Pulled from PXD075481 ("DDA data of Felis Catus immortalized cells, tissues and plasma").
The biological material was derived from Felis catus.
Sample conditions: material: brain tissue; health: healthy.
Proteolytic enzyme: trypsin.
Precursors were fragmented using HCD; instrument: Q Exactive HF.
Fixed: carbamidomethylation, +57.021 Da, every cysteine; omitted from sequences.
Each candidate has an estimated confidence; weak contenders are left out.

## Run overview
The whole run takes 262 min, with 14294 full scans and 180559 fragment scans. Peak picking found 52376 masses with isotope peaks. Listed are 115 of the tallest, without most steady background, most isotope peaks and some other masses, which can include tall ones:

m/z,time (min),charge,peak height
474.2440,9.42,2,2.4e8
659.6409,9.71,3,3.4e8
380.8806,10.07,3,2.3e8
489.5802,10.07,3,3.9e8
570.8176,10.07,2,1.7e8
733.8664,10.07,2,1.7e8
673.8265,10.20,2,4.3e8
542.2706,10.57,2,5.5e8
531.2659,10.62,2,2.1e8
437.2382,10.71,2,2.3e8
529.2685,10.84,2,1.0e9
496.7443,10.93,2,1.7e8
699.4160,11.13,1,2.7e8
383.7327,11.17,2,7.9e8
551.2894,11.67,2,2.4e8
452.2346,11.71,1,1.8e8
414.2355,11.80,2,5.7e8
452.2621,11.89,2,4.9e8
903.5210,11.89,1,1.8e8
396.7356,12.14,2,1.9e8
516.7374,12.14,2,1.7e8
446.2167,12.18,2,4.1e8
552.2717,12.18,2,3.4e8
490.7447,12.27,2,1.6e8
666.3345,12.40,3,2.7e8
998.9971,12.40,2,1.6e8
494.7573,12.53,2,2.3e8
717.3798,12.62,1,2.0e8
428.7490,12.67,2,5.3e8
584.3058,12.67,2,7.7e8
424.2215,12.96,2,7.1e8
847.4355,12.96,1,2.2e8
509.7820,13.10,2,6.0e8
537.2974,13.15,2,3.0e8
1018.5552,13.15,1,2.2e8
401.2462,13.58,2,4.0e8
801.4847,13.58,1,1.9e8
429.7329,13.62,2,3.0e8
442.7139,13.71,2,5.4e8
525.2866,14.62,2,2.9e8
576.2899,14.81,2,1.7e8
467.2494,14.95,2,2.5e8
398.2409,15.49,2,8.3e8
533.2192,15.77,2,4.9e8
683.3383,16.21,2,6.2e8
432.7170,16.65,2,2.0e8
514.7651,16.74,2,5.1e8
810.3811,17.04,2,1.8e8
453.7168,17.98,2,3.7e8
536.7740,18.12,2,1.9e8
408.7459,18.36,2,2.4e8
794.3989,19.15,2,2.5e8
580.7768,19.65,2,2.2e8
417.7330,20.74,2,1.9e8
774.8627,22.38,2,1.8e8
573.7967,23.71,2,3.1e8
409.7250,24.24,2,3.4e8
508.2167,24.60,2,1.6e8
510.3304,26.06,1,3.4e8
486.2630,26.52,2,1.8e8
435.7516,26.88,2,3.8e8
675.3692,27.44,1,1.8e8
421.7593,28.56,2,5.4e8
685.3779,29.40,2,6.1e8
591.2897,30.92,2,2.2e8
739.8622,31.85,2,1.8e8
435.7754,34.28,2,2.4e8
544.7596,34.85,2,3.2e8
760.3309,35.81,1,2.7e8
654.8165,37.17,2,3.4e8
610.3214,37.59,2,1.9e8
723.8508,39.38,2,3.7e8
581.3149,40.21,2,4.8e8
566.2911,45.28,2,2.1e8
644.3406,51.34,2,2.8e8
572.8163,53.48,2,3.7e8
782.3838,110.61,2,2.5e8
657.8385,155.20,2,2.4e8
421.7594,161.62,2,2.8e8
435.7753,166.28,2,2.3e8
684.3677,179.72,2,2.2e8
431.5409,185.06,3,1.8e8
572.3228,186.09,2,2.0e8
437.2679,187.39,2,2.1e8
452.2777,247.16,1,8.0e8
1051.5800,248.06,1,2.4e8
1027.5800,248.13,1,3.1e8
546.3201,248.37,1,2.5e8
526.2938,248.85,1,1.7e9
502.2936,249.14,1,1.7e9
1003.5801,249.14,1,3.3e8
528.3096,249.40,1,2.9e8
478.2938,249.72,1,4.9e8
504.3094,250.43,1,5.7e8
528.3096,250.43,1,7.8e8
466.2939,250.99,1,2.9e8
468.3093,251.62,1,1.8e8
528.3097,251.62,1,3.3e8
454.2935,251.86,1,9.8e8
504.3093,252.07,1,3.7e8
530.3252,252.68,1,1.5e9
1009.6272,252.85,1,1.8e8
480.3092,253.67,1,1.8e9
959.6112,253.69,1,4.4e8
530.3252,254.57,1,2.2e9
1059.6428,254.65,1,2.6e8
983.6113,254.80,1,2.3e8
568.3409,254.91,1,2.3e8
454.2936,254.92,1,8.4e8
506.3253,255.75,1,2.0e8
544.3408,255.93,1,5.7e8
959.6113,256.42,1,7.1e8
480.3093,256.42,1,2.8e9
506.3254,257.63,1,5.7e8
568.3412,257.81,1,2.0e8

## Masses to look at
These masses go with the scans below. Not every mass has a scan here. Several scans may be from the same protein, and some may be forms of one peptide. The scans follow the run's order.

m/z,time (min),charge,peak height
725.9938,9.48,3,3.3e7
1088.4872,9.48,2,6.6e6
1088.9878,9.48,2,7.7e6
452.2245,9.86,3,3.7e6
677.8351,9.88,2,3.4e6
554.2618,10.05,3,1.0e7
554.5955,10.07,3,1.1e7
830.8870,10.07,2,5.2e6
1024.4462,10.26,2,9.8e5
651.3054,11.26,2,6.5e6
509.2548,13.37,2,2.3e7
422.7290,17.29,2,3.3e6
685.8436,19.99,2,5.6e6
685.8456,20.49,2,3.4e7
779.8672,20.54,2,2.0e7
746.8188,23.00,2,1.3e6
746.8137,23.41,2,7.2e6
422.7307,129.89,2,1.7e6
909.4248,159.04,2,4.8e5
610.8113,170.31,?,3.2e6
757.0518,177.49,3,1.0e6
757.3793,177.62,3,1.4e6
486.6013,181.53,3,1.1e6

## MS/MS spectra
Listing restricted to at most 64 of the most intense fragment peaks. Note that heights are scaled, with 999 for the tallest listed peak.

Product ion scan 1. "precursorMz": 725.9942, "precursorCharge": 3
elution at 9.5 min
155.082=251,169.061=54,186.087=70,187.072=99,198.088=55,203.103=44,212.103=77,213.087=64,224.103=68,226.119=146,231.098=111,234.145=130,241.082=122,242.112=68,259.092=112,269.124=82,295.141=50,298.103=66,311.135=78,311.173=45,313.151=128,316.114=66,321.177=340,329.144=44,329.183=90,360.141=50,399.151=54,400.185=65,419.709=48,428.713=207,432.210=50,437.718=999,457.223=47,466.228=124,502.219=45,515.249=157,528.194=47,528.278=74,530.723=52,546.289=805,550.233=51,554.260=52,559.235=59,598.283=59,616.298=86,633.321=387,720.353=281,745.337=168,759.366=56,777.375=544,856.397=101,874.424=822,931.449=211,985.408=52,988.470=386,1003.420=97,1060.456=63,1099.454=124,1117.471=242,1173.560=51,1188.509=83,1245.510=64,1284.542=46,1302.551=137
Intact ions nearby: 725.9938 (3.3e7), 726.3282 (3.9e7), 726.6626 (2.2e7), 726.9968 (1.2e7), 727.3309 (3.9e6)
Peak labels: 234.145 y2 | 321.177 y3 | 546.289 y5 | 633.321 y6 | 720.353 y7 | 777.375 y8 | 874.424 y9 | 437.718 y9++ | 931.449 y10 | 466.228 y10++ | 988.470 y11 | 1173.560 y14 | 329.183 b3 | 515.249 b5 | 616.298 b6 | 745.337 b7 | 1003.420 b9 | 502.219 b9++ | 1060.456 b10 | 530.723 b10++ | 1117.471 b11 | 559.235 b11++ | 1188.509 b12 | 1245.510 b13 | 1302.551 b14 | 432.210 y4-NH3 | 528.278 y5-H2O | 759.366 y8-H2O | 428.713 y9-H2O++ | 457.223 y10-H2O++ | 311.173 b3-H2O | 598.283 b6-H2O | 985.408 b9-H2O | 1099.454 b11-H2O | 550.233 b11-H2O++ | 1284.542 b14-H2O | 155.082 int(GP) | 169.061 int(EG-H2O) | 186.087 int(GGA) | 187.072 int(EG) | 203.103 int(ET-CO) | 212.103 int(GGP) | 213.087 int(ET-H2O) | 224.103 int(PGS-H2O) | 226.119 int(PQ) | 231.098 int(ET) | 241.082 int(EE-H2O) | 242.112 int(PGS) | 259.092 int(EE) | 269.124 int(GGPG) | 295.141 int(SPQ-H2O) | 298.103 int(EGE-H2O) | 313.151 int(SPQ) | 316.114 int(EGE) | 329.144 int(PGSS) | 360.141 int(ETE) | 400.185 int(SSPQ) | 554.260 int(PGSSPQ)
Possible peptides:
1) KAEGETEEEGGAGGPGSSPQSSK (near certain)
From: Microtubule associated protein 1A (MAP1A, A0ABI7Z5R3)

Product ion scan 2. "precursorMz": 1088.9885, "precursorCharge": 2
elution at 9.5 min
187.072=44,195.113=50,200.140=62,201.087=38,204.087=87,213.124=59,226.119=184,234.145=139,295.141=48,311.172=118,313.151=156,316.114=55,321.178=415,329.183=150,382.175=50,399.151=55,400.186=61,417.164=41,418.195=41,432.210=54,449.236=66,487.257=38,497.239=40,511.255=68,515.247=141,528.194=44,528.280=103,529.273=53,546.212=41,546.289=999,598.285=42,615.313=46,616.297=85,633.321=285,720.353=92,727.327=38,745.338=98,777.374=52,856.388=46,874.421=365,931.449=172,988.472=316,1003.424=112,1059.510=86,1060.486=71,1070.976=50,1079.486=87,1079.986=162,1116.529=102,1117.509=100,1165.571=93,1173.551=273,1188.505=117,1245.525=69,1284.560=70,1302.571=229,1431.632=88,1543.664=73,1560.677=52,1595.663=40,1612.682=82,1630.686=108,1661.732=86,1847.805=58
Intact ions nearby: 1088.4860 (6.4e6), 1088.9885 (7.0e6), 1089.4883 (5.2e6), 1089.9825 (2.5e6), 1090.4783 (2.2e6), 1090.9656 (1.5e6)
Peak labels: 234.145 y2 | 321.178 y3 | 449.236 y4 | 546.289 y5 | 633.321 y6 | 720.353 y7 | 777.374 y8 | 874.421 y9 | 931.449 y10 | 988.472 y11 | 1059.510 y12 | 1116.529 y13 | 1173.551 y14 | 1431.632 y16 | 1560.677 y17 | 1661.732 y18 | 1847.805 y20 | 200.140 b2 | 329.183 b3 | 515.247 b5 | 616.297 b6 | 745.338 b7 | 1003.424 b9 | 1188.505 b12 | 1245.525 b13 | 1543.664 b17 | 1630.686 b18 | 432.210 y4-NH3 | 528.280 y5-H2O | 615.313 y6-H2O | 311.172 b3-H2O | 497.239 b5-H2O | 598.285 b6-H2O | 727.327 b7-H2O | 1612.682 b18-H2O | 1079.486 prec-H2O++ | 187.072 int(EG) | 201.087 int(AE) | 226.119 int(PQ) | 295.141 int(SPQ-H2O) | 313.151 int(SPQ) | 316.114 int(EGE) | 400.186 int(SSPQ) | 417.164 int(EGET) | 1079.986 prec-H2O++ iso1
Possible peptides:
1) KAEGETEEEGGAGGPGSSPQSSK at M+1 (near certain)
From: Microtubule associated protein 1A (MAP1A, A0ABI7Z5R3)

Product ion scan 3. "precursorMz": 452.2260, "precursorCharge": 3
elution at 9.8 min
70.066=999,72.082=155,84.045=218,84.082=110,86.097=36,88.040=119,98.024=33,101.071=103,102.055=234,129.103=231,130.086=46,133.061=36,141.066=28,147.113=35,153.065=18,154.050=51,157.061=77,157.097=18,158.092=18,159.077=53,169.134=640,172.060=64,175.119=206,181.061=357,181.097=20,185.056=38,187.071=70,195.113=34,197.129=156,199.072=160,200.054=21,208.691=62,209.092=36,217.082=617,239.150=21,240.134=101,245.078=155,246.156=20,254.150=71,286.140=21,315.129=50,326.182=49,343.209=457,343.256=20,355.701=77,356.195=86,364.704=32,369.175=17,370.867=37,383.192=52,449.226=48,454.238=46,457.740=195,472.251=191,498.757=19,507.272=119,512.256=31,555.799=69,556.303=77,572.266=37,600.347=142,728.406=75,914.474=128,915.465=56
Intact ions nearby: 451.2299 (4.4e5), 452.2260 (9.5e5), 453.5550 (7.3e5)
Peak labels: 175.119 y1 | 246.156 y2 | 343.209 y3 | 472.251 y4 | 600.347 y5 | 728.406 y6 | 364.704 y6++ | 914.474 y8 | 457.740 y8++ | 507.272 y9++ | 555.799 y10++ | 370.867 y10+++ | 245.078 b2 | 158.092 y1-NH3 | 326.182 y3-NH3 | 454.238 y4-H2O | 355.701 y6-H2O++ | 356.195 y6-NH3++ | 449.226 y8-NH3++ | 498.757 y9-NH3++ | 88.040 a1 | 217.082 a2 | 129.103 int(VG-CO) | 157.097 int(VG) | 159.077 int(GE-CO) | 169.134 int(PV-CO) | 187.071 int(GE) | 197.129 int(PV) | 254.150 int(PVG) | 286.140 int(VGE) | 315.129 int(GEQ) | 383.192 int(EPVG) | 70.066 Imm-P | 72.082 Imm-V | 84.045 Imm-E-H2O | 84.082 Imm-K-NH3 | 101.071 Imm-Q | 102.055 Imm-E | 556.303 y10++ iso1
Possible peptides:
1) DEPVGEQKEPAR (near certain)
From: Microtubule associated protein 1A (MAP1A, A0ABI7Z5R3)

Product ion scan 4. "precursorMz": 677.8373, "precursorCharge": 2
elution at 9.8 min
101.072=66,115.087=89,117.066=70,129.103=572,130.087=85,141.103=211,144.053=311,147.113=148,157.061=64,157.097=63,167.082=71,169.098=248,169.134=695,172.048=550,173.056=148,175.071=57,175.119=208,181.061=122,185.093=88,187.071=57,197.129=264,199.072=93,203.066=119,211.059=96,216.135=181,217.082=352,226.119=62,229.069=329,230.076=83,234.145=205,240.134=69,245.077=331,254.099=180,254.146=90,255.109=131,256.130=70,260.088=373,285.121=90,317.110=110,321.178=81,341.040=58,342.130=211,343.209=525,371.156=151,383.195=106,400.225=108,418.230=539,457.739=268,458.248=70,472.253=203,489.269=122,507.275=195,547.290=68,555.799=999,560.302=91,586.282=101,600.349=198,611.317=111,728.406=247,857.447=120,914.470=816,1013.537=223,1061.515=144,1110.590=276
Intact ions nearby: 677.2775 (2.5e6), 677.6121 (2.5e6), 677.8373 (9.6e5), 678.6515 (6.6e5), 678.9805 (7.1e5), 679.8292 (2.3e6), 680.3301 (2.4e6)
The same neutral mass as scan 3, in a different charge state and at about the same time. The peaks in common include that scan's y3, y4, y5, y6, y8, y8++, y9++ and y10++.
Peak labels: 175.119 y1 | 343.209 y3 | 472.253 y4 | 600.349 y5 | 728.406 y6 | 857.447 y7 | 914.470 y8 | 457.739 y8++ | 1013.537 y9 | 507.275 y9++ | 1110.590 y10 | 555.799 y10++ | 245.077 b2 | 342.130 b3 | 547.290 y10-NH3++ | 611.317 y11-H2O++ | 217.082 a2 | 129.103 int(VG-CO) | 141.103 int(PA-CO) | 157.097 int(VG) | 169.098 int(PA) | 169.134 int(PV-CO) | 187.071 int(GE) | 197.129 int(PV) | 383.195 int(EPVG) | 101.072 Imm-Q
Possible peptides:
1) DEPVGEQKEPAR (near certain)
From: Microtubule associated protein 1A (MAP1A, A0ABI7Z5R3)

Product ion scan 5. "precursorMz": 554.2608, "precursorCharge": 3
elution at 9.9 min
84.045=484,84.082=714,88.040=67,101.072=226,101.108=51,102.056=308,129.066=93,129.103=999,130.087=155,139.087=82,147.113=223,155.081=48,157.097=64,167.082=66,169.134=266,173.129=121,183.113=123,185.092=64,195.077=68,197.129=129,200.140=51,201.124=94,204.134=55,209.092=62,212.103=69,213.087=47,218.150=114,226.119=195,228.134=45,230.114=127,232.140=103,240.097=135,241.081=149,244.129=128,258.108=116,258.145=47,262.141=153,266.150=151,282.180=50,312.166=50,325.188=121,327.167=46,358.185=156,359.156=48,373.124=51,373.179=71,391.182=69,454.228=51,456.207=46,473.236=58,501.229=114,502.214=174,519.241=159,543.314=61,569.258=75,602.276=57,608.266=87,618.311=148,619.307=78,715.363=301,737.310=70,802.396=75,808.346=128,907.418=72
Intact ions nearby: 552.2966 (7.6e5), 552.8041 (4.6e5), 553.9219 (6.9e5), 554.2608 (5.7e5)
Peak labels: 147.113 y1 | 262.141 y2 | 391.182 y3 | 519.241 y4 | 618.311 y5 | 715.363 y6 | 358.185 y6++ | 802.396 y7 | 244.129 b2 | 473.236 b4 | 602.276 b5 | 129.103 y1-H2O | 130.087 y1-NH3 | 501.229 y4-H2O | 502.214 y4-NH3 | 226.119 b2-H2O | 327.167 b3-H2O | 456.207 b4-NH3 | 88.040 a1 | 325.188 int(PVQ) | 359.156 int(TQE) | 454.228 int(PVQE) | 569.258 int(PVQED) | 84.045 Imm-E-H2O | 84.082 Imm-K-NH3 | 101.072 Imm-Q | 101.108 Imm-K | 102.056 Imm-E
Possible peptides:
1) DKTQEQESPVQEDK (near certain)
From: Microtubule associated protein 1A (MAP1A, A0ABI7Z5R3)

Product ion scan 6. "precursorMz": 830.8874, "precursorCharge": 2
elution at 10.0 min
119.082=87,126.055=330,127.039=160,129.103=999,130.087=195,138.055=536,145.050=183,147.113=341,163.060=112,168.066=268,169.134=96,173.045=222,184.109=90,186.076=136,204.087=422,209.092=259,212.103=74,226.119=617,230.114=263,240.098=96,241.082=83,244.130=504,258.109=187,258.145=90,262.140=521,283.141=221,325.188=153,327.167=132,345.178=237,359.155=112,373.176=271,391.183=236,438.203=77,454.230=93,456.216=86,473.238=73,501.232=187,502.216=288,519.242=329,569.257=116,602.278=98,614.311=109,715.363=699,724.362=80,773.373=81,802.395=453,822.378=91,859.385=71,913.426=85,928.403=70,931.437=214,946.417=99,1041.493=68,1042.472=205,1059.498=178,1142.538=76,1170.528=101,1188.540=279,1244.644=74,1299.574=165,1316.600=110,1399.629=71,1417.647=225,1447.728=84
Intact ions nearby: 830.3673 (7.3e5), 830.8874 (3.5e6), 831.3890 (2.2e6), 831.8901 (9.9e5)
Same neutral mass as scan 5, at another charge and at about the same time. Shared peaks include that scan's b4, b5, y1, y2, y3, y4, y6 and y7.
Peak labels: 147.113 y1 | 262.140 y2 | 391.183 y3 | 519.242 y4 | 715.363 y6 | 802.395 y7 | 931.437 y8 | 1059.498 y9 | 1188.540 y10 | 1316.600 y11 | 1417.647 y12 | 773.373 y13++ | 244.130 b2 | 345.178 b3 | 473.238 b4 | 602.278 b5 | 859.385 b7 | 946.417 b8 | 1142.538 b10 | 1399.629 b12 | 129.103 y1-H2O | 130.087 y1-NH3 | 373.176 y3-H2O | 501.232 y4-H2O | 502.216 y4-NH3 | 913.426 y8-H2O | 1041.493 y9-H2O | 1042.472 y9-NH3 | 1170.528 y10-H2O | 1299.574 y11-NH3 | 226.119 b2-H2O | 327.167 b3-H2O | 928.403 b8-H2O | 822.378 prec-NH3++ | 212.103 int(TQ-H2O) | 230.114 int(TQ) | 240.098 int(QE-H2O) | 258.109 int(QE) | 325.188 int(PVQ) | 359.155 int(TQE) | 454.230 int(PVQE) | 569.257 int(PVQED)
Possible peptides:
1) DKTQEQESPVQEDK (near certain)
From: Microtubule associated protein 1A (MAP1A, A0ABI7Z5R3)

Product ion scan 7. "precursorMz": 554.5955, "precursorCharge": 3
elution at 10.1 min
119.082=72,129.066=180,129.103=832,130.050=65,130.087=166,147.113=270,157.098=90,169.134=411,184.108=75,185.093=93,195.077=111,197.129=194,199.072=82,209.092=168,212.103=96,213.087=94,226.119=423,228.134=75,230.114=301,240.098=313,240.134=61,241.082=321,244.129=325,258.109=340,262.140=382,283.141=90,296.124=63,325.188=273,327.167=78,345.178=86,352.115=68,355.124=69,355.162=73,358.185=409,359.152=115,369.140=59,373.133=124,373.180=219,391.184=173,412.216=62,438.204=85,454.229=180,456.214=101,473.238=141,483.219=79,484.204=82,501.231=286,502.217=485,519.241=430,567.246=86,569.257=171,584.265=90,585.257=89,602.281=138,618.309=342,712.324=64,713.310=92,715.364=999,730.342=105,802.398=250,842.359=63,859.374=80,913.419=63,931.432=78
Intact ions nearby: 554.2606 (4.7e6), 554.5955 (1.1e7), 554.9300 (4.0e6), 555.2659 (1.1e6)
Peak labels: 147.113 y1 | 262.140 y2 | 391.184 y3 | 519.241 y4 | 618.309 y5 | 715.364 y6 | 358.185 y6++ | 802.398 y7 | 931.432 y8 | 244.129 b2 | 345.178 b3 | 473.238 b4 | 602.281 b5 | 730.342 b6 | 859.374 b7 | 129.103 y1-H2O | 130.087 y1-NH3 | 501.231 y4-H2O | 502.217 y4-NH3 | 913.419 y8-H2O | 226.119 b2-H2O | 327.167 b3-H2O | 456.214 b4-NH3 | 584.265 b5-H2O | 585.257 b5-NH3 | 712.324 b6-H2O | 713.310 b6-NH3 | 842.359 b7-NH3 | 157.098 int(SP-CO) | 169.134 int(PV-CO) | 185.093 int(SP) | 197.129 int(PV) | 212.103 int(TQ-H2O) | 228.134 int(VQ) | 230.114 int(TQ) | 240.098 int(QE-H2O) | 258.109 int(QE) | 325.188 int(PVQ) | 355.124 int(QED-H2O) | 373.133 int(QED) | 454.229 int(PVQE) | 569.257 int(PVQED)
Possible peptides:
1) DKTQEQESPVQEDK at M+1 (near certain)
From: Microtubule associated protein 1A (MAP1A, A0ABI7Z5R3)

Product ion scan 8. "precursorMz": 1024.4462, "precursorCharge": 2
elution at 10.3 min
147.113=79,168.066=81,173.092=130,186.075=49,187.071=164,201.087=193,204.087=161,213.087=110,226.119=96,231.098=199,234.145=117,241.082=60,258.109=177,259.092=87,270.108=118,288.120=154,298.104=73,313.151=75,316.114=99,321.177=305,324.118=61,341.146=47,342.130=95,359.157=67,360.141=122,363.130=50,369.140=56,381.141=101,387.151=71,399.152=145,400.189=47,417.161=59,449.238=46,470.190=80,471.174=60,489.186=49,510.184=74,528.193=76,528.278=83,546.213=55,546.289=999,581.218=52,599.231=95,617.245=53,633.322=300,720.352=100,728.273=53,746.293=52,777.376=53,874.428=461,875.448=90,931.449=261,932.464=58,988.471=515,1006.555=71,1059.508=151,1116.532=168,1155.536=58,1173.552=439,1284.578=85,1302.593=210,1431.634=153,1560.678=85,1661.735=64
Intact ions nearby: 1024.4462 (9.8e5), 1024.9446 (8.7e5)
Relative to scan 1, the neutral mass is about 128.08 Da lighter. The peaks in common include that scan's y5, y6, y7, y8, y9, y10, y11 and y14. Moved by the same mass: scan 1's b7 to 617.245 (b6 here).
Peak labels: 147.113 y1 | 234.145 y2 | 321.177 y3 | 449.238 y4 | 546.289 y5 | 633.322 y6 | 720.352 y7 | 777.376 y8 | 874.428 y9 | 931.449 y10 | 988.471 y11 | 1059.508 y12 | 1116.532 y13 | 1173.552 y14 | 1302.593 y15 | 1431.634 y16 | 1560.678 y17 | 1661.735 y18 | 201.087 b2 | 258.109 b3 | 387.151 b4 | 617.245 b6 | 528.278 y5-H2O | 1155.536 y14-H2O | 1284.578 y15-H2O | 369.140 b4-H2O | 470.190 b5-H2O | 599.231 b6-H2O | 728.273 b7-H2O | 173.092 a2 | 359.157 a4 | 187.071 int(EG) | 213.087 int(ET-H2O) | 226.119 int(PQ) | 231.098 int(ET) | 241.082 int(EE-H2O) | 259.092 int(EE) | 270.108 int(GET-H2O) | 288.120 int(GET) | 298.104 int(EGE-H2O) | 313.151 int(SPQ) | 316.114 int(EGE) | 342.130 int(ETE-H2O) | 360.141 int(ETE) | 417.161 int(EGET) | 489.186 int(ETEE)
Possible peptides:
1) AEGETEEEGGAGGPGSSPQSSK (near certain)
From: Microtubule associated protein 1A (MAP1A, A0ABI7Z5R3)

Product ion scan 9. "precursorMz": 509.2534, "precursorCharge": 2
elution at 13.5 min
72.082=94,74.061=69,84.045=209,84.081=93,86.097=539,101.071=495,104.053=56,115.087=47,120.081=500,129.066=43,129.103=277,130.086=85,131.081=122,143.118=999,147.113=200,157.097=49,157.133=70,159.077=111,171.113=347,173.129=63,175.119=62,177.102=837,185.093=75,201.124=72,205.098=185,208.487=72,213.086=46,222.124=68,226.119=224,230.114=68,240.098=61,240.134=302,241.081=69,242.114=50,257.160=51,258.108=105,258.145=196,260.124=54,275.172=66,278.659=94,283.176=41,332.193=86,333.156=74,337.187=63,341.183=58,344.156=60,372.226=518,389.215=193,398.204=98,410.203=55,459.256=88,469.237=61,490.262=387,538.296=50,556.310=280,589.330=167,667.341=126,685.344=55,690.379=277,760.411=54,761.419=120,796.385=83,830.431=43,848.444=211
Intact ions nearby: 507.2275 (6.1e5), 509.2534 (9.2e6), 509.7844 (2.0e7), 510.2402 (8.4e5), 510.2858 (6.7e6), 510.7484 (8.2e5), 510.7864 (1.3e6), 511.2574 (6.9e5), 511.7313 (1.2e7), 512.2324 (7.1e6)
Peak labels: 147.113 y1 | 275.172 y2 | 372.226 y3 | 459.256 y4 | 556.310 y5 | 278.659 y5++ | 205.098 b2 | 333.156 b3 | 129.103 y1-H2O | 130.086 y1-NH3 | 257.160 y2-H2O | 258.145 y2-NH3 | 538.296 y5-H2O | 667.341 y6-H2O | 796.385 y7-NH3 | 398.204 y7-H2O++ | 177.102 a2 | 410.203 int(PSPQ) | 84.045 Imm-E-H2O | 84.081 Imm-K-NH3 | 101.071 Imm-Q | 120.081 Imm-F
Possible peptides:
1) GFQEPSPQK (near certain)
From: Microtubule associated protein 1A (MAP1A, A0ABI7Z5R3)
Further peaks fit a co-eluting peptide: GLSATVTGGQK [z=2] - 171.113 b2 | 332.193 y3 | 389.215 y4 | 490.262 y5 | 589.330 y6 | 690.379 y7 | 761.419 y8 | 848.444 y9

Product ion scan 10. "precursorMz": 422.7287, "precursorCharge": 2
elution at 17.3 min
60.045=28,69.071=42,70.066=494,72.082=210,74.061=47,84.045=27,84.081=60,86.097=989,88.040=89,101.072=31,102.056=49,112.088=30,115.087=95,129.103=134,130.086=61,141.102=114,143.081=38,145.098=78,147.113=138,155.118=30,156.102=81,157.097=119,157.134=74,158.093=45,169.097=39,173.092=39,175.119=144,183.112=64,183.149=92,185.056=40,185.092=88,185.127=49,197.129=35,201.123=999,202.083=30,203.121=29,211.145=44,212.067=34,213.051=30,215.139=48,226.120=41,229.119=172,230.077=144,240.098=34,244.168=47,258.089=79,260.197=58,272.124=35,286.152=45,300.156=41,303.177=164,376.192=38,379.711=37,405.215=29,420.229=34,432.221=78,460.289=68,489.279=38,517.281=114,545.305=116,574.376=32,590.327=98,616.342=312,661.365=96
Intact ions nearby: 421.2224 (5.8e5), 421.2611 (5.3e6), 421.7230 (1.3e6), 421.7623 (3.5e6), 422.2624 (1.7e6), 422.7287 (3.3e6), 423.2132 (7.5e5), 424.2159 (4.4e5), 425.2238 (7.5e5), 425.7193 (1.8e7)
Peak labels: 175.119 y1 | 303.177 y2 | 432.221 y3 | 545.305 y4 | 616.342 y5 | 229.119 b2 | 300.156 b3 | 158.093 y1-NH3 | 286.152 y2-NH3 | 88.040 a1 | 201.123 a2 | 157.134 int(IA-CO) | 185.127 int(IA) | 84.045 Imm-E-H2O | 86.097 Imm-L/I | 101.072 Imm-Q | 102.056 Imm-E | 112.088 Imm-R-NH3
Possible peptides:
1) DIALEQR (likely)
From: Microtubule associated protein 1A (MAP1A, A0ABI7Z5R3), if the peptide is right

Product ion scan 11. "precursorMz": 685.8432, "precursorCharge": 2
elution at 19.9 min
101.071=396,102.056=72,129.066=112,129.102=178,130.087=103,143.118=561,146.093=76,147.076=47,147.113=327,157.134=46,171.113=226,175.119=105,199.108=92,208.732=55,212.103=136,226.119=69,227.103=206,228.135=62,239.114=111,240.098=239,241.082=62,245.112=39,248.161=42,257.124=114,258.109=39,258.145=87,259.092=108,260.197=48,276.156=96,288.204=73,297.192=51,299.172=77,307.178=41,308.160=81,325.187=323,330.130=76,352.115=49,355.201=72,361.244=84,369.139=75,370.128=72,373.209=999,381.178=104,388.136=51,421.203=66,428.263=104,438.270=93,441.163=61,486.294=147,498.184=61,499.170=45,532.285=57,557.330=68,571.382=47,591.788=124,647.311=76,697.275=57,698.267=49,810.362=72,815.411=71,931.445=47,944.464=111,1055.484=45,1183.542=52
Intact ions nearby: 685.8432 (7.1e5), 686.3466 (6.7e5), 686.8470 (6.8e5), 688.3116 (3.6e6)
Peak labels: 147.113 y1 | 276.156 y2 | 373.209 y3 | 486.294 y4 | 557.330 y5 | 815.411 y7 | 944.464 y8 | 171.113 b2 | 299.172 b3 | 129.102 y1-H2O | 130.087 y1-NH3 | 258.145 y2-H2O | 355.201 y3-H2O | 1055.484 y9-NH3 | 1183.542 y10-NH3 | 591.788 y10-H2O++ | 143.118 a2 | 199.108 int(PE-CO) | 227.103 int(PE) | 228.135 int(VQ) | 240.098 int(QE-H2O) | 241.082 int(EE-H2O) | 257.124 int(QQ) | 258.109 int(QE) | 259.092 int(EE) | 330.130 int(EEA) | 370.128 int(EEE-H2O) | 388.136 int(EEE) | 101.071 Imm-Q | 102.056 Imm-E
Possible peptides:
1) AVQQEEEALPEK (near certain)
From: Microtubule associated protein 1A (MAP1A, A0ABI7Z5R3)

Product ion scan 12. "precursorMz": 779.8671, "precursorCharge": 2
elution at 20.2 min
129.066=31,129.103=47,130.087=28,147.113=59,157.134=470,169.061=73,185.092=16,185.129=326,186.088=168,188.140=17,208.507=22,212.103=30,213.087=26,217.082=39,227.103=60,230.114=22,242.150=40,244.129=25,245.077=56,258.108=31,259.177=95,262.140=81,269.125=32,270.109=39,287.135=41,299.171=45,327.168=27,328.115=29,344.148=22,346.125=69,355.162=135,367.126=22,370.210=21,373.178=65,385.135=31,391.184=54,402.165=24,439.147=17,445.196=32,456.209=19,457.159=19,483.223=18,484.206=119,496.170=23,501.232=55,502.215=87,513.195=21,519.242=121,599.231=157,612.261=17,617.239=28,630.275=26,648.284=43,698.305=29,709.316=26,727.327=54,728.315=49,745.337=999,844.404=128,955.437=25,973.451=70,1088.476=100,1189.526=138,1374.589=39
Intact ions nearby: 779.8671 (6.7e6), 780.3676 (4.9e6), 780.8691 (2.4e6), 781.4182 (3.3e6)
Peak labels: 147.113 y1 | 262.140 y2 | 391.184 y3 | 519.242 y4 | 648.284 y5 | 745.337 y6 | 844.404 y7 | 973.451 y8 | 1088.476 y9 | 1189.526 y10 | 185.129 b2 | 242.150 b3 | 370.210 b4 | 129.103 y1-H2O | 130.087 y1-NH3 | 244.129 y2-H2O | 501.232 y4-H2O | 502.215 y4-NH3 | 630.275 y5-H2O | 727.327 y6-H2O | 728.315 y6-NH3 | 955.437 y8-H2O | 698.305 b7-NH3 | 157.134 a2 | 186.088 int(GQ) | 212.103 int(QT-H2O) | 217.082 int(TD) | 227.103 int(PE) | 230.114 int(QT) | 245.077 int(DE) | 258.108 int(EQ) | 269.125 int(GQT-H2O) | 287.135 int(GQT) | 299.171 int(LGQ) | 328.115 int(TDE-H2O) | 344.148 int(DEV) | 346.125 int(TDE) | 355.162 int(PEQ) | 402.165 int(GQTD) | 445.196 int(TDEV) | 484.206 int(PEQE) | 599.231 int(PEQED)
Possible peptides:
1) ALGQTDEVPEQEDK (near certain)
From: Microtubule associated protein 1A (MAP1A, A0ABI7Z5R3)

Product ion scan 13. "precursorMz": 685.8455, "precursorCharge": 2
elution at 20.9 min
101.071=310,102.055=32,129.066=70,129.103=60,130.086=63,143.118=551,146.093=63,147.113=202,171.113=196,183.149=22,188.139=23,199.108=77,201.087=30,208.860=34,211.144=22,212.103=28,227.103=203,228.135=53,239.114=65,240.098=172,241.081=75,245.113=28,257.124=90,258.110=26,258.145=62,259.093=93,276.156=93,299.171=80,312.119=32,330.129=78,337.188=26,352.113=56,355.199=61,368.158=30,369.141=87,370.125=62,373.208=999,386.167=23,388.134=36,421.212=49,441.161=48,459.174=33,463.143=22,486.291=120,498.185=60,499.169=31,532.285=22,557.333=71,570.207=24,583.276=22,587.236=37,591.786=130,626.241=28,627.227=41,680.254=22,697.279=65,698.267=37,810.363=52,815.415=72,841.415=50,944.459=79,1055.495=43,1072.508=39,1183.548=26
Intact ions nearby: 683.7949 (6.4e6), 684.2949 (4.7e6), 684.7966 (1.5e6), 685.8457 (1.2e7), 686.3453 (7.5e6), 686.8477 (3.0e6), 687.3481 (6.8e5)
Same precursor as scan 11. Recurring here: that scan's b3, y1, y2, y3, y4, y5, y7 and y8.
Peak labels: 147.113 y1 | 276.156 y2 | 373.208 y3 | 486.291 y4 | 557.333 y5 | 815.415 y7 | 944.459 y8 | 1072.508 y9 | 171.113 b2 | 299.171 b3 | 129.103 y1-H2O | 130.086 y1-NH3 | 258.145 y2-H2O | 355.199 y3-H2O | 1055.495 y9-NH3 | 1183.548 y10-NH3 | 591.786 y10-H2O++ | 143.118 a2 | 183.149 int(LP-CO) | 199.108 int(PE-CO) | 201.087 int(EA) | 211.144 int(LP) | 227.103 int(PE) | 228.135 int(VQ) | 240.098 int(QE-H2O) | 241.081 int(EE-H2O) | 257.124 int(QQ) | 258.110 int(QE) | 259.093 int(EE) | 312.119 int(EEA-H2O) | 330.129 int(EEA) | 368.158 int(QQE-H2O) | 370.125 int(EEE-H2O) | 386.167 int(QQE) | 388.134 int(EEE) | 459.174 int(EEEA) | 101.071 Imm-Q | 102.055 Imm-E
Possible peptides:
1) AVQQEEEALPEK (near certain)
From: Microtubule associated protein 1A (MAP1A, A0ABI7Z5R3)

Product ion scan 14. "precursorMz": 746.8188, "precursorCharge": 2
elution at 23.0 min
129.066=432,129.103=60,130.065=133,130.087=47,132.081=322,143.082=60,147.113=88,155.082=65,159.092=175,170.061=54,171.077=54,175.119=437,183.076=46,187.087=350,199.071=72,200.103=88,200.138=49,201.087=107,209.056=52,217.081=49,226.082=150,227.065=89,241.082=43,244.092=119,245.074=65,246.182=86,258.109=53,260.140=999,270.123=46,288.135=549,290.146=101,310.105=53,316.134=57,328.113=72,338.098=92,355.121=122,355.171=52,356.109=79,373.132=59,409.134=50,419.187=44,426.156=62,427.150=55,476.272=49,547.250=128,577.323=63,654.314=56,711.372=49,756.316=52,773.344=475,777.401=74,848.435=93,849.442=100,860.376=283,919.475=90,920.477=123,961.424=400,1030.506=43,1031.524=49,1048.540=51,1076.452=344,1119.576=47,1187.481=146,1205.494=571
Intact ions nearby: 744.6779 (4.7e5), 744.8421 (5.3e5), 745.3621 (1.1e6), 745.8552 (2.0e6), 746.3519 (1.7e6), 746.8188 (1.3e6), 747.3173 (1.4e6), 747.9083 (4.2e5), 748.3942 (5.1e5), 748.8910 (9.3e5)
Peak labels: 175.119 y1 | 290.146 y2 | 419.187 y3 | 547.250 y4 | 773.344 y6 | 860.376 y7 | 961.424 y8 | 1076.452 y9 | 1205.494 y10 | 288.135 b2 | 756.316 y6-NH3 | 1187.481 y10-H2O | 270.123 b2-H2O | 260.140 a2 | 199.071 int(DT-H2O) | 217.081 int(DT) | 258.109 int(EQ) | 159.092 Imm-W
Possible peptides:
1) TWEDTSPEQEDR (near certain)
From: Microtubule associated protein 1A (MAP1A, A0ABI7Z5R3)

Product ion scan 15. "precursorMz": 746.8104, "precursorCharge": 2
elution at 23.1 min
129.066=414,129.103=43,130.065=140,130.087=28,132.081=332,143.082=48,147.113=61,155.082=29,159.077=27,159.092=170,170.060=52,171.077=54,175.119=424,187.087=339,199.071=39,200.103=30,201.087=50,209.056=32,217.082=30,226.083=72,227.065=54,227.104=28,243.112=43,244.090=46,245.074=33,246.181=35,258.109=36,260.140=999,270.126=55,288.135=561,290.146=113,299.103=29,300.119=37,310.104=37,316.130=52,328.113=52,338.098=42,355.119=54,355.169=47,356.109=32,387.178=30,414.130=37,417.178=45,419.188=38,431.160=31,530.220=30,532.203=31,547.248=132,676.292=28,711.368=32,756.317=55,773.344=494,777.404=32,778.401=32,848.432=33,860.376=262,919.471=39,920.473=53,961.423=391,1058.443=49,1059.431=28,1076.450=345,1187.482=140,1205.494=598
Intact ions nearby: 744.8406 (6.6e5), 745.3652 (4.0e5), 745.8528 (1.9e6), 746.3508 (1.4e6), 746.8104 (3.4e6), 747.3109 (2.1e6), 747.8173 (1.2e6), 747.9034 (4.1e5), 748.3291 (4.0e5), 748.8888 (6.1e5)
The same precursor as scan 14 and at about the same time. Recurring here: scan 14's y2, y3, y4, y6, y7, y8, y9 and y10.
Peak labels: 175.119 y1 | 290.146 y2 | 419.188 y3 | 547.248 y4 | 676.292 y5 | 773.344 y6 | 387.178 y6++ | 860.376 y7 | 961.423 y8 | 1076.450 y9 | 1205.494 y10 | 288.135 b2 | 417.178 b3 | 532.203 b4 | 530.220 y4-NH3 | 756.317 y6-NH3 | 1058.443 y9-H2O | 1059.431 y9-NH3 | 1187.482 y10-H2O | 270.126 b2-H2O | 260.140 a2 | 199.071 int(DT-H2O) | 217.082 int(DT) | 227.104 int(PE) | 258.109 int(EQ) | 316.130 int(WE) | 431.160 int(WED) | 159.092 Imm-W
Possible peptides:
1) TWEDTSPEQEDR (near certain)
From: Microtubule associated protein 1A (MAP1A, A0ABI7Z5R3)

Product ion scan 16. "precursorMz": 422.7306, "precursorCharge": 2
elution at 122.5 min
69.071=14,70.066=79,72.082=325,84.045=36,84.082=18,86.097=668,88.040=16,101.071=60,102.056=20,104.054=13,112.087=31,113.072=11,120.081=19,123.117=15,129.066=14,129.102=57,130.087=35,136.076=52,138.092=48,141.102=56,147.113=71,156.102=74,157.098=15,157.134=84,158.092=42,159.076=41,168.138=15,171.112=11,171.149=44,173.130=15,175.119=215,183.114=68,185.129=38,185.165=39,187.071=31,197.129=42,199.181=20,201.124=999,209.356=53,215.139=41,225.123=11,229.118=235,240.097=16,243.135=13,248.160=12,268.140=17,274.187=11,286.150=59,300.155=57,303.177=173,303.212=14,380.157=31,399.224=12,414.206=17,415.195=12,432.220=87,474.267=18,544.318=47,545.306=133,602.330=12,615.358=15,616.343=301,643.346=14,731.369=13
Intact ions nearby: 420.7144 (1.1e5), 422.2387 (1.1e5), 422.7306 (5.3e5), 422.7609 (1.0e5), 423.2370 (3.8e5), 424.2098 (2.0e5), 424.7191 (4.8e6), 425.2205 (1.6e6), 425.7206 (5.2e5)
Peak labels: 175.119 y1 | 303.177 y2 | 432.220 y3 | 545.306 y4 | 616.343 y5 | 229.118 b2 | 300.155 b3 | 158.092 y1-NH3 | 286.150 y2-NH3 | 414.206 y3-H2O | 415.195 y3-NH3 | 88.040 a1 | 201.124 a2 | 157.134 int(IA-CO) | 185.129 int(IA) | 215.139 int(LE-CO) | 225.123 int(LE-H2O) | 243.135 int(LE) | 84.045 Imm-E-H2O | 86.097 Imm-L/I | 101.071 Imm-Q | 102.056 Imm-E | 112.087 Imm-R-NH3
Possible peptides:
1) DIALEQR (likely)
From: Microtubule associated protein 1A (MAP1A, A0ABI7Z5R3), if the peptide is right

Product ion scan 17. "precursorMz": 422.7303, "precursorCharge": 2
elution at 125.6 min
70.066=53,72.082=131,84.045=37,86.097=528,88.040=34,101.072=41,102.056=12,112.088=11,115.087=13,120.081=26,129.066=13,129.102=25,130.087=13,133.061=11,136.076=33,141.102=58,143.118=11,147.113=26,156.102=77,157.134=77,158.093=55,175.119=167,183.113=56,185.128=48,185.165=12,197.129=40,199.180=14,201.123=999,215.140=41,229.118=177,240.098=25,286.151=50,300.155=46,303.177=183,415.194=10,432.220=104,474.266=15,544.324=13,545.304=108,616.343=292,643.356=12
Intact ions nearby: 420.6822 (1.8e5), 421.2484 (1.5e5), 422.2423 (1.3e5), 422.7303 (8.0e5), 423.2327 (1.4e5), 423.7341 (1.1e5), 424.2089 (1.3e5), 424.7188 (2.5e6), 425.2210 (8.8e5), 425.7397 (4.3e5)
Peak labels: 175.119 y1 | 303.177 y2 | 432.220 y3 | 545.304 y4 | 616.343 y5 | 229.118 b2 | 300.155 b3 | 158.093 y1-NH3 | 286.151 y2-NH3 | 415.194 y3-NH3 | 88.040 a1 | 201.123 a2 | 157.134 int(IA-CO) | 185.128 int(IA) | 84.045 Imm-E-H2O | 86.097 Imm-L/I | 101.072 Imm-Q | 102.056 Imm-E | 112.088 Imm-R-NH3
Possible peptides:
1) DIALEQR (likely)
From: Microtubule associated protein 1A (MAP1A, A0ABI7Z5R3), if the peptide is right

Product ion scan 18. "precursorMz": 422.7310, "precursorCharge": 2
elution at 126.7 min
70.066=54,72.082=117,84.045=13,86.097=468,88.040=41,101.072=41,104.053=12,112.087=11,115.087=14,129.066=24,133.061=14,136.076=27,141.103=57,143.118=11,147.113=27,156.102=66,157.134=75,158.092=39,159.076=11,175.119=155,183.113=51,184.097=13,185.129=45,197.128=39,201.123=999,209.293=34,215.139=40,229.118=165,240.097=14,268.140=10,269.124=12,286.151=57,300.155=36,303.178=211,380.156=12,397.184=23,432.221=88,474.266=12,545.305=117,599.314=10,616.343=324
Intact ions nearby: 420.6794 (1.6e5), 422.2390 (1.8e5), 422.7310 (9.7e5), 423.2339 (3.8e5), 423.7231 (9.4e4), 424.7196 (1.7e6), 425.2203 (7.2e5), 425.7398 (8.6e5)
Peak labels: 175.119 y1 | 303.178 y2 | 432.221 y3 | 545.305 y4 | 616.343 y5 | 229.118 b2 | 300.155 b3 | 158.092 y1-NH3 | 286.151 y2-NH3 | 599.314 y5-NH3 | 88.040 a1 | 201.123 a2 | 157.134 int(IA-CO) | 185.129 int(IA) | 84.045 Imm-E-H2O | 86.097 Imm-L/I | 101.072 Imm-Q | 112.087 Imm-R-NH3
Possible peptides:
1) DIALEQR (likely)
From: Microtubule associated protein 1A (MAP1A, A0ABI7Z5R3), if the peptide is right

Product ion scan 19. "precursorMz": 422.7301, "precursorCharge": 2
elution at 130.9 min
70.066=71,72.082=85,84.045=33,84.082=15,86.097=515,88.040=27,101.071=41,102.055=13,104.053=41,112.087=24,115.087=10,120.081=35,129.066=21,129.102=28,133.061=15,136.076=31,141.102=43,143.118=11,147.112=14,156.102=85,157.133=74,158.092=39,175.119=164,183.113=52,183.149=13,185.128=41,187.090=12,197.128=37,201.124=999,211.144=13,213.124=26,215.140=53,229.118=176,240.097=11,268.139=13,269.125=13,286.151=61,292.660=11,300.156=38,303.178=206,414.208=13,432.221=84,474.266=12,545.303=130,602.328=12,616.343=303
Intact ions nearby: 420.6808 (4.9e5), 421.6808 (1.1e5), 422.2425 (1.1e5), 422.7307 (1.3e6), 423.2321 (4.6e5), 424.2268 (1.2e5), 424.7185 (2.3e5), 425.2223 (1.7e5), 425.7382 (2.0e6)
Peak labels: 175.119 y1 | 303.178 y2 | 432.221 y3 | 545.303 y4 | 616.343 y5 | 229.118 b2 | 300.156 b3 | 158.092 y1-NH3 | 286.151 y2-NH3 | 414.208 y3-H2O | 88.040 a1 | 201.124 a2 | 157.133 int(IA-CO) | 185.128 int(IA) | 84.045 Imm-E-H2O | 86.097 Imm-L/I | 101.071 Imm-Q | 102.055 Imm-E | 112.087 Imm-R-NH3
Possible peptides:
1) DIALEQR (likely)
From: Microtubule associated protein 1A (MAP1A, A0ABI7Z5R3), if the peptide is right

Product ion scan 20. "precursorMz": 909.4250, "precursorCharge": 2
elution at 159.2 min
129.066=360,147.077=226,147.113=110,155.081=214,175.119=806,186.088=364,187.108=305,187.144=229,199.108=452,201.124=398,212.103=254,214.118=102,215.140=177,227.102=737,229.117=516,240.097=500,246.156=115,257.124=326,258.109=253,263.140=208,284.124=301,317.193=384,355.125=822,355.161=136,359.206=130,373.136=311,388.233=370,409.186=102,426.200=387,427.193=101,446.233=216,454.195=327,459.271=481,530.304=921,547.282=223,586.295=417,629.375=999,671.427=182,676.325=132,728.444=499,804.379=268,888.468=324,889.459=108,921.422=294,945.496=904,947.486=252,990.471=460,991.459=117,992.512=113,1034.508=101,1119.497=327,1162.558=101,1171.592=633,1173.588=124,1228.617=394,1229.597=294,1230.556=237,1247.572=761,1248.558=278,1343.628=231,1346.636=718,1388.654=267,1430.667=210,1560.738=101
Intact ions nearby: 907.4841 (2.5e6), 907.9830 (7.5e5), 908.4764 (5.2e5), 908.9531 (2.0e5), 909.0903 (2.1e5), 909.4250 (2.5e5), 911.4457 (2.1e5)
Peak labels: 175.119 y1 | 359.206 y3 | 446.233 y4 | 547.282 y5 | 676.325 y6 | 804.379 y7 | 990.471 y8 | 1119.497 y9 | 1247.572 y10 | 1346.636 y11 | 1560.738 y13 | 258.109 b2 | 373.136 b3 | 1230.556 y10-NH3 | 240.097 b2-H2O | 355.125 b3-H2O | 454.195 b4-H2O
Possible peptides:
1) EQDVVQEWQETSPSR (near certain)
From: Microtubule associated protein 1A (MAP1A, A0ABI7Z5R3)

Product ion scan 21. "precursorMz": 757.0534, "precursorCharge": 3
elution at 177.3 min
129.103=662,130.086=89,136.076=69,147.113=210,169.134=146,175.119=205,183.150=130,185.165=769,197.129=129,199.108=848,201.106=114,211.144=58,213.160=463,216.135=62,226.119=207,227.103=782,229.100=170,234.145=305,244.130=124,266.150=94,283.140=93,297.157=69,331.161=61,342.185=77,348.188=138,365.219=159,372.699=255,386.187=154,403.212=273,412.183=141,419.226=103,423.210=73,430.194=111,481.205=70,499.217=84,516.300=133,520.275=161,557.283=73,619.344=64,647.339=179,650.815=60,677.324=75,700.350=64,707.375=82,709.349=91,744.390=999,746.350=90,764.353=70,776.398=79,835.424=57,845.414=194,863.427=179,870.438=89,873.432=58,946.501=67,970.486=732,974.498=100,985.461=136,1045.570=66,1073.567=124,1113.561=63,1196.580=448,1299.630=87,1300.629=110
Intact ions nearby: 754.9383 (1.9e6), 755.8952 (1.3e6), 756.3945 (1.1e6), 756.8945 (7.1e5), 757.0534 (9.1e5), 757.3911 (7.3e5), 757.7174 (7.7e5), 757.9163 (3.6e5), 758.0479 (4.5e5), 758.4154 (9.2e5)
Peak labels: 175.119 y1 | 403.212 y3 | 516.300 y4 | 744.390 y6 | 372.699 y6++ | 873.432 y7 | 970.486 y8 | 1196.580 y10 | 197.129 b2 | 365.219 b4 | 776.398 b8 | 863.427 b9 | 1073.567 b11 | 386.187 y3-NH3 | 845.414 b9-H2O | 169.134 a2 | 1045.570 a11 | 226.119 int(APG) | 266.150 int(PPA) | 283.140 int(PGQ) | 342.185 int(PML) | 412.183 int(PGQE) | 499.217 int(PGQES)
Possible peptides:
1) VPPAPGQESPIPEPEPMLPMR (near certain)
From: Microtubule associated protein 1A (MAP1A, A0ABI7Z5R3)
Further peaks fit a co-eluting peptide: IVADKDYSVTANSK [z=2] - 147.113 y1 | 213.160 b2 | 234.145 y2 | 348.188 y3 | 419.226 y4 | 520.275 y5 | 619.344 y6

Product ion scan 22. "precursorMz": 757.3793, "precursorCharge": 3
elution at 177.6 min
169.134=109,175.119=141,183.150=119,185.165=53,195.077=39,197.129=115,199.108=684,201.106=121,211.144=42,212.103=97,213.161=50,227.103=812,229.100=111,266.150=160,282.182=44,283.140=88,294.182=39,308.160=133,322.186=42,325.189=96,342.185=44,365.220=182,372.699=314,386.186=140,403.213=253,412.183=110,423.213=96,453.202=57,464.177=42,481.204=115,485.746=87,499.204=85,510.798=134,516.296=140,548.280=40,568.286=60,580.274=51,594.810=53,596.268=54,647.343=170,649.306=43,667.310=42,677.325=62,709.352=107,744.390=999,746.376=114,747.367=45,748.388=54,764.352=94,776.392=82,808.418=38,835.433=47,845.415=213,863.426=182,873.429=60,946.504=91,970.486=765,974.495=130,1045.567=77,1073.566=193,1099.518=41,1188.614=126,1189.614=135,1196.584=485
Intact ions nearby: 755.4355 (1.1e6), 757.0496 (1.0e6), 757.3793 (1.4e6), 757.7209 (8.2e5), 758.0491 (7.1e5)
Peak labels: 175.119 y1 | 403.213 y3 | 516.296 y4 | 744.390 y6 | 372.699 y6++ | 873.429 y7 | 970.486 y8 | 485.746 y8++ | 1099.518 y9 | 1196.584 y10 | 197.129 b2 | 294.182 b3 | 365.220 b4 | 647.343 b7 | 776.392 b8 | 863.426 b9 | 1073.566 b11 | 386.186 y3-NH3 | 845.415 b9-H2O | 169.134 a2 | 835.433 a9 | 1045.567 a11 | 183.150 int(PI-CO) | 199.108 int(PE-CO) | 201.106 int(PM-CO) | 211.144 int(PI) | 227.103 int(PE) | 229.100 int(PM) | 266.150 int(PPA) | 283.140 int(PGQ) | 342.185 int(PML) | 412.183 int(PGQE) | 453.202 int(PEPE) | 548.280 int(PPAPGQ) | 580.274 int(PAPGQE) | 596.268 int(PGQESP)
Possible peptides:
1) VPPAPGQESPIPEPEPMLPMR at M+1 (near certain)
From: Microtubule associated protein 1A (MAP1A, A0ABI7Z5R3)

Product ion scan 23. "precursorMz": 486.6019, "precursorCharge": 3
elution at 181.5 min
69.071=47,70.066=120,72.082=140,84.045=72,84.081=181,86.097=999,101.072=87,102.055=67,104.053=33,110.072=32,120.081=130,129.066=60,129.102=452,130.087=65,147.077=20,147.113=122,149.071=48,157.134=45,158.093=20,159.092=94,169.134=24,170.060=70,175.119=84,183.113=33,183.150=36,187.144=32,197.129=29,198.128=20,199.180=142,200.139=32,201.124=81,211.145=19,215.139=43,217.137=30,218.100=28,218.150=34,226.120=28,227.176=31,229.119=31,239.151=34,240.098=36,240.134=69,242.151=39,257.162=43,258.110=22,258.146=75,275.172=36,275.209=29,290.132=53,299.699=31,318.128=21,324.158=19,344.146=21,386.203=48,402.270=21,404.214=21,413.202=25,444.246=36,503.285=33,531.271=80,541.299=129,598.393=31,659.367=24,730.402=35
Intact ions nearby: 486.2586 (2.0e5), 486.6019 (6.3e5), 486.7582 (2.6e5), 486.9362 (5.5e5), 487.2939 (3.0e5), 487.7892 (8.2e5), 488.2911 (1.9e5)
Peak labels: 147.113 y1 | 275.172 y2 | 404.214 y3 | 503.285 y4 | 227.176 b2 | 129.102 y1-H2O | 130.087 y1-NH3 | 257.162 y2-H2O | 258.146 y2-NH3 | 386.203 y3-H2O | 413.202 b7-NH3++ | 199.180 a2 | 344.146 int(DDI) | 72.082 Imm-V | 84.045 Imm-E-H2O | 84.081 Imm-K-NH3 | 86.097 Imm-L/I | 101.072 Imm-Q | 102.055 Imm-E
Possible peptides:
1) ILEQKDDIVEQK (very likely)
From: Microtubule associated protein 1A (MAP1A, A0ABI7Z5R3)

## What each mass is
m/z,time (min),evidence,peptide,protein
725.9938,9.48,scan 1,KAEGETEEEGGAGGPGSSPQSSK,MAP1A
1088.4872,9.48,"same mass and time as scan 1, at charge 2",KAEGETEEEGGAGGPGSSPQSSK,MAP1A
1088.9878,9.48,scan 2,KAEGETEEEGGAGGPGSSPQSSK at M+1,MAP1A
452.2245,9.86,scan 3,DEPVGEQKEPAR,MAP1A
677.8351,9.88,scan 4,DEPVGEQKEPAR,MAP1A
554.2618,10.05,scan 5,DKTQEQESPVQEDK,MAP1A
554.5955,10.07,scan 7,DKTQEQESPVQEDK at M+1,MAP1A
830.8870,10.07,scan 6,DKTQEQESPVQEDK,MAP1A
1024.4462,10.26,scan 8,AEGETEEEGGAGGPGSSPQSSK,MAP1A
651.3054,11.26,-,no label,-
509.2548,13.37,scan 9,GFQEPSPQK,MAP1A
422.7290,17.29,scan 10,DIALEQR (uncertain),"MAP1A, if the peptide is right"
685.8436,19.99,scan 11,AVQQEEEALPEK,MAP1A
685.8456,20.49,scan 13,AVQQEEEALPEK,MAP1A
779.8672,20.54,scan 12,ALGQTDEVPEQEDK,MAP1A
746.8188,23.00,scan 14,TWEDTSPEQEDR,MAP1A
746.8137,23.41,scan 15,TWEDTSPEQEDR,MAP1A
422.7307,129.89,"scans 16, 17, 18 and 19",DIALEQR (uncertain),"MAP1A, if the peptide is right"
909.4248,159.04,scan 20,EQDVVQEWQETSPSR,MAP1A
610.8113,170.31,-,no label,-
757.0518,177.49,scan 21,VPPAPGQESPIPEPEPMLPMR,MAP1A
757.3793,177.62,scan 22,VPPAPGQESPIPEPEPMLPMR at M+1,MAP1A
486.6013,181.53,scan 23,ILEQKDDIVEQK,MAP1A

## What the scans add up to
- Scans 1, 2, 3, 4, 5, 6, 7, 8, 9, 11, 12, 13, 14, 15, 20, 21, 22 and 23: 11 peptides of Microtubule associated protein 1A (MAP1A, A0ABI7Z5R3). These scans cover residues 1610-1621, 1720-1733, 1802-1815, 1834-1845, 1871-1909, 1985-1993, 2038-2058 and 2139-2161 of its 3034 residues. Scans 10, 16, 17, 18 and 19 may belong here too.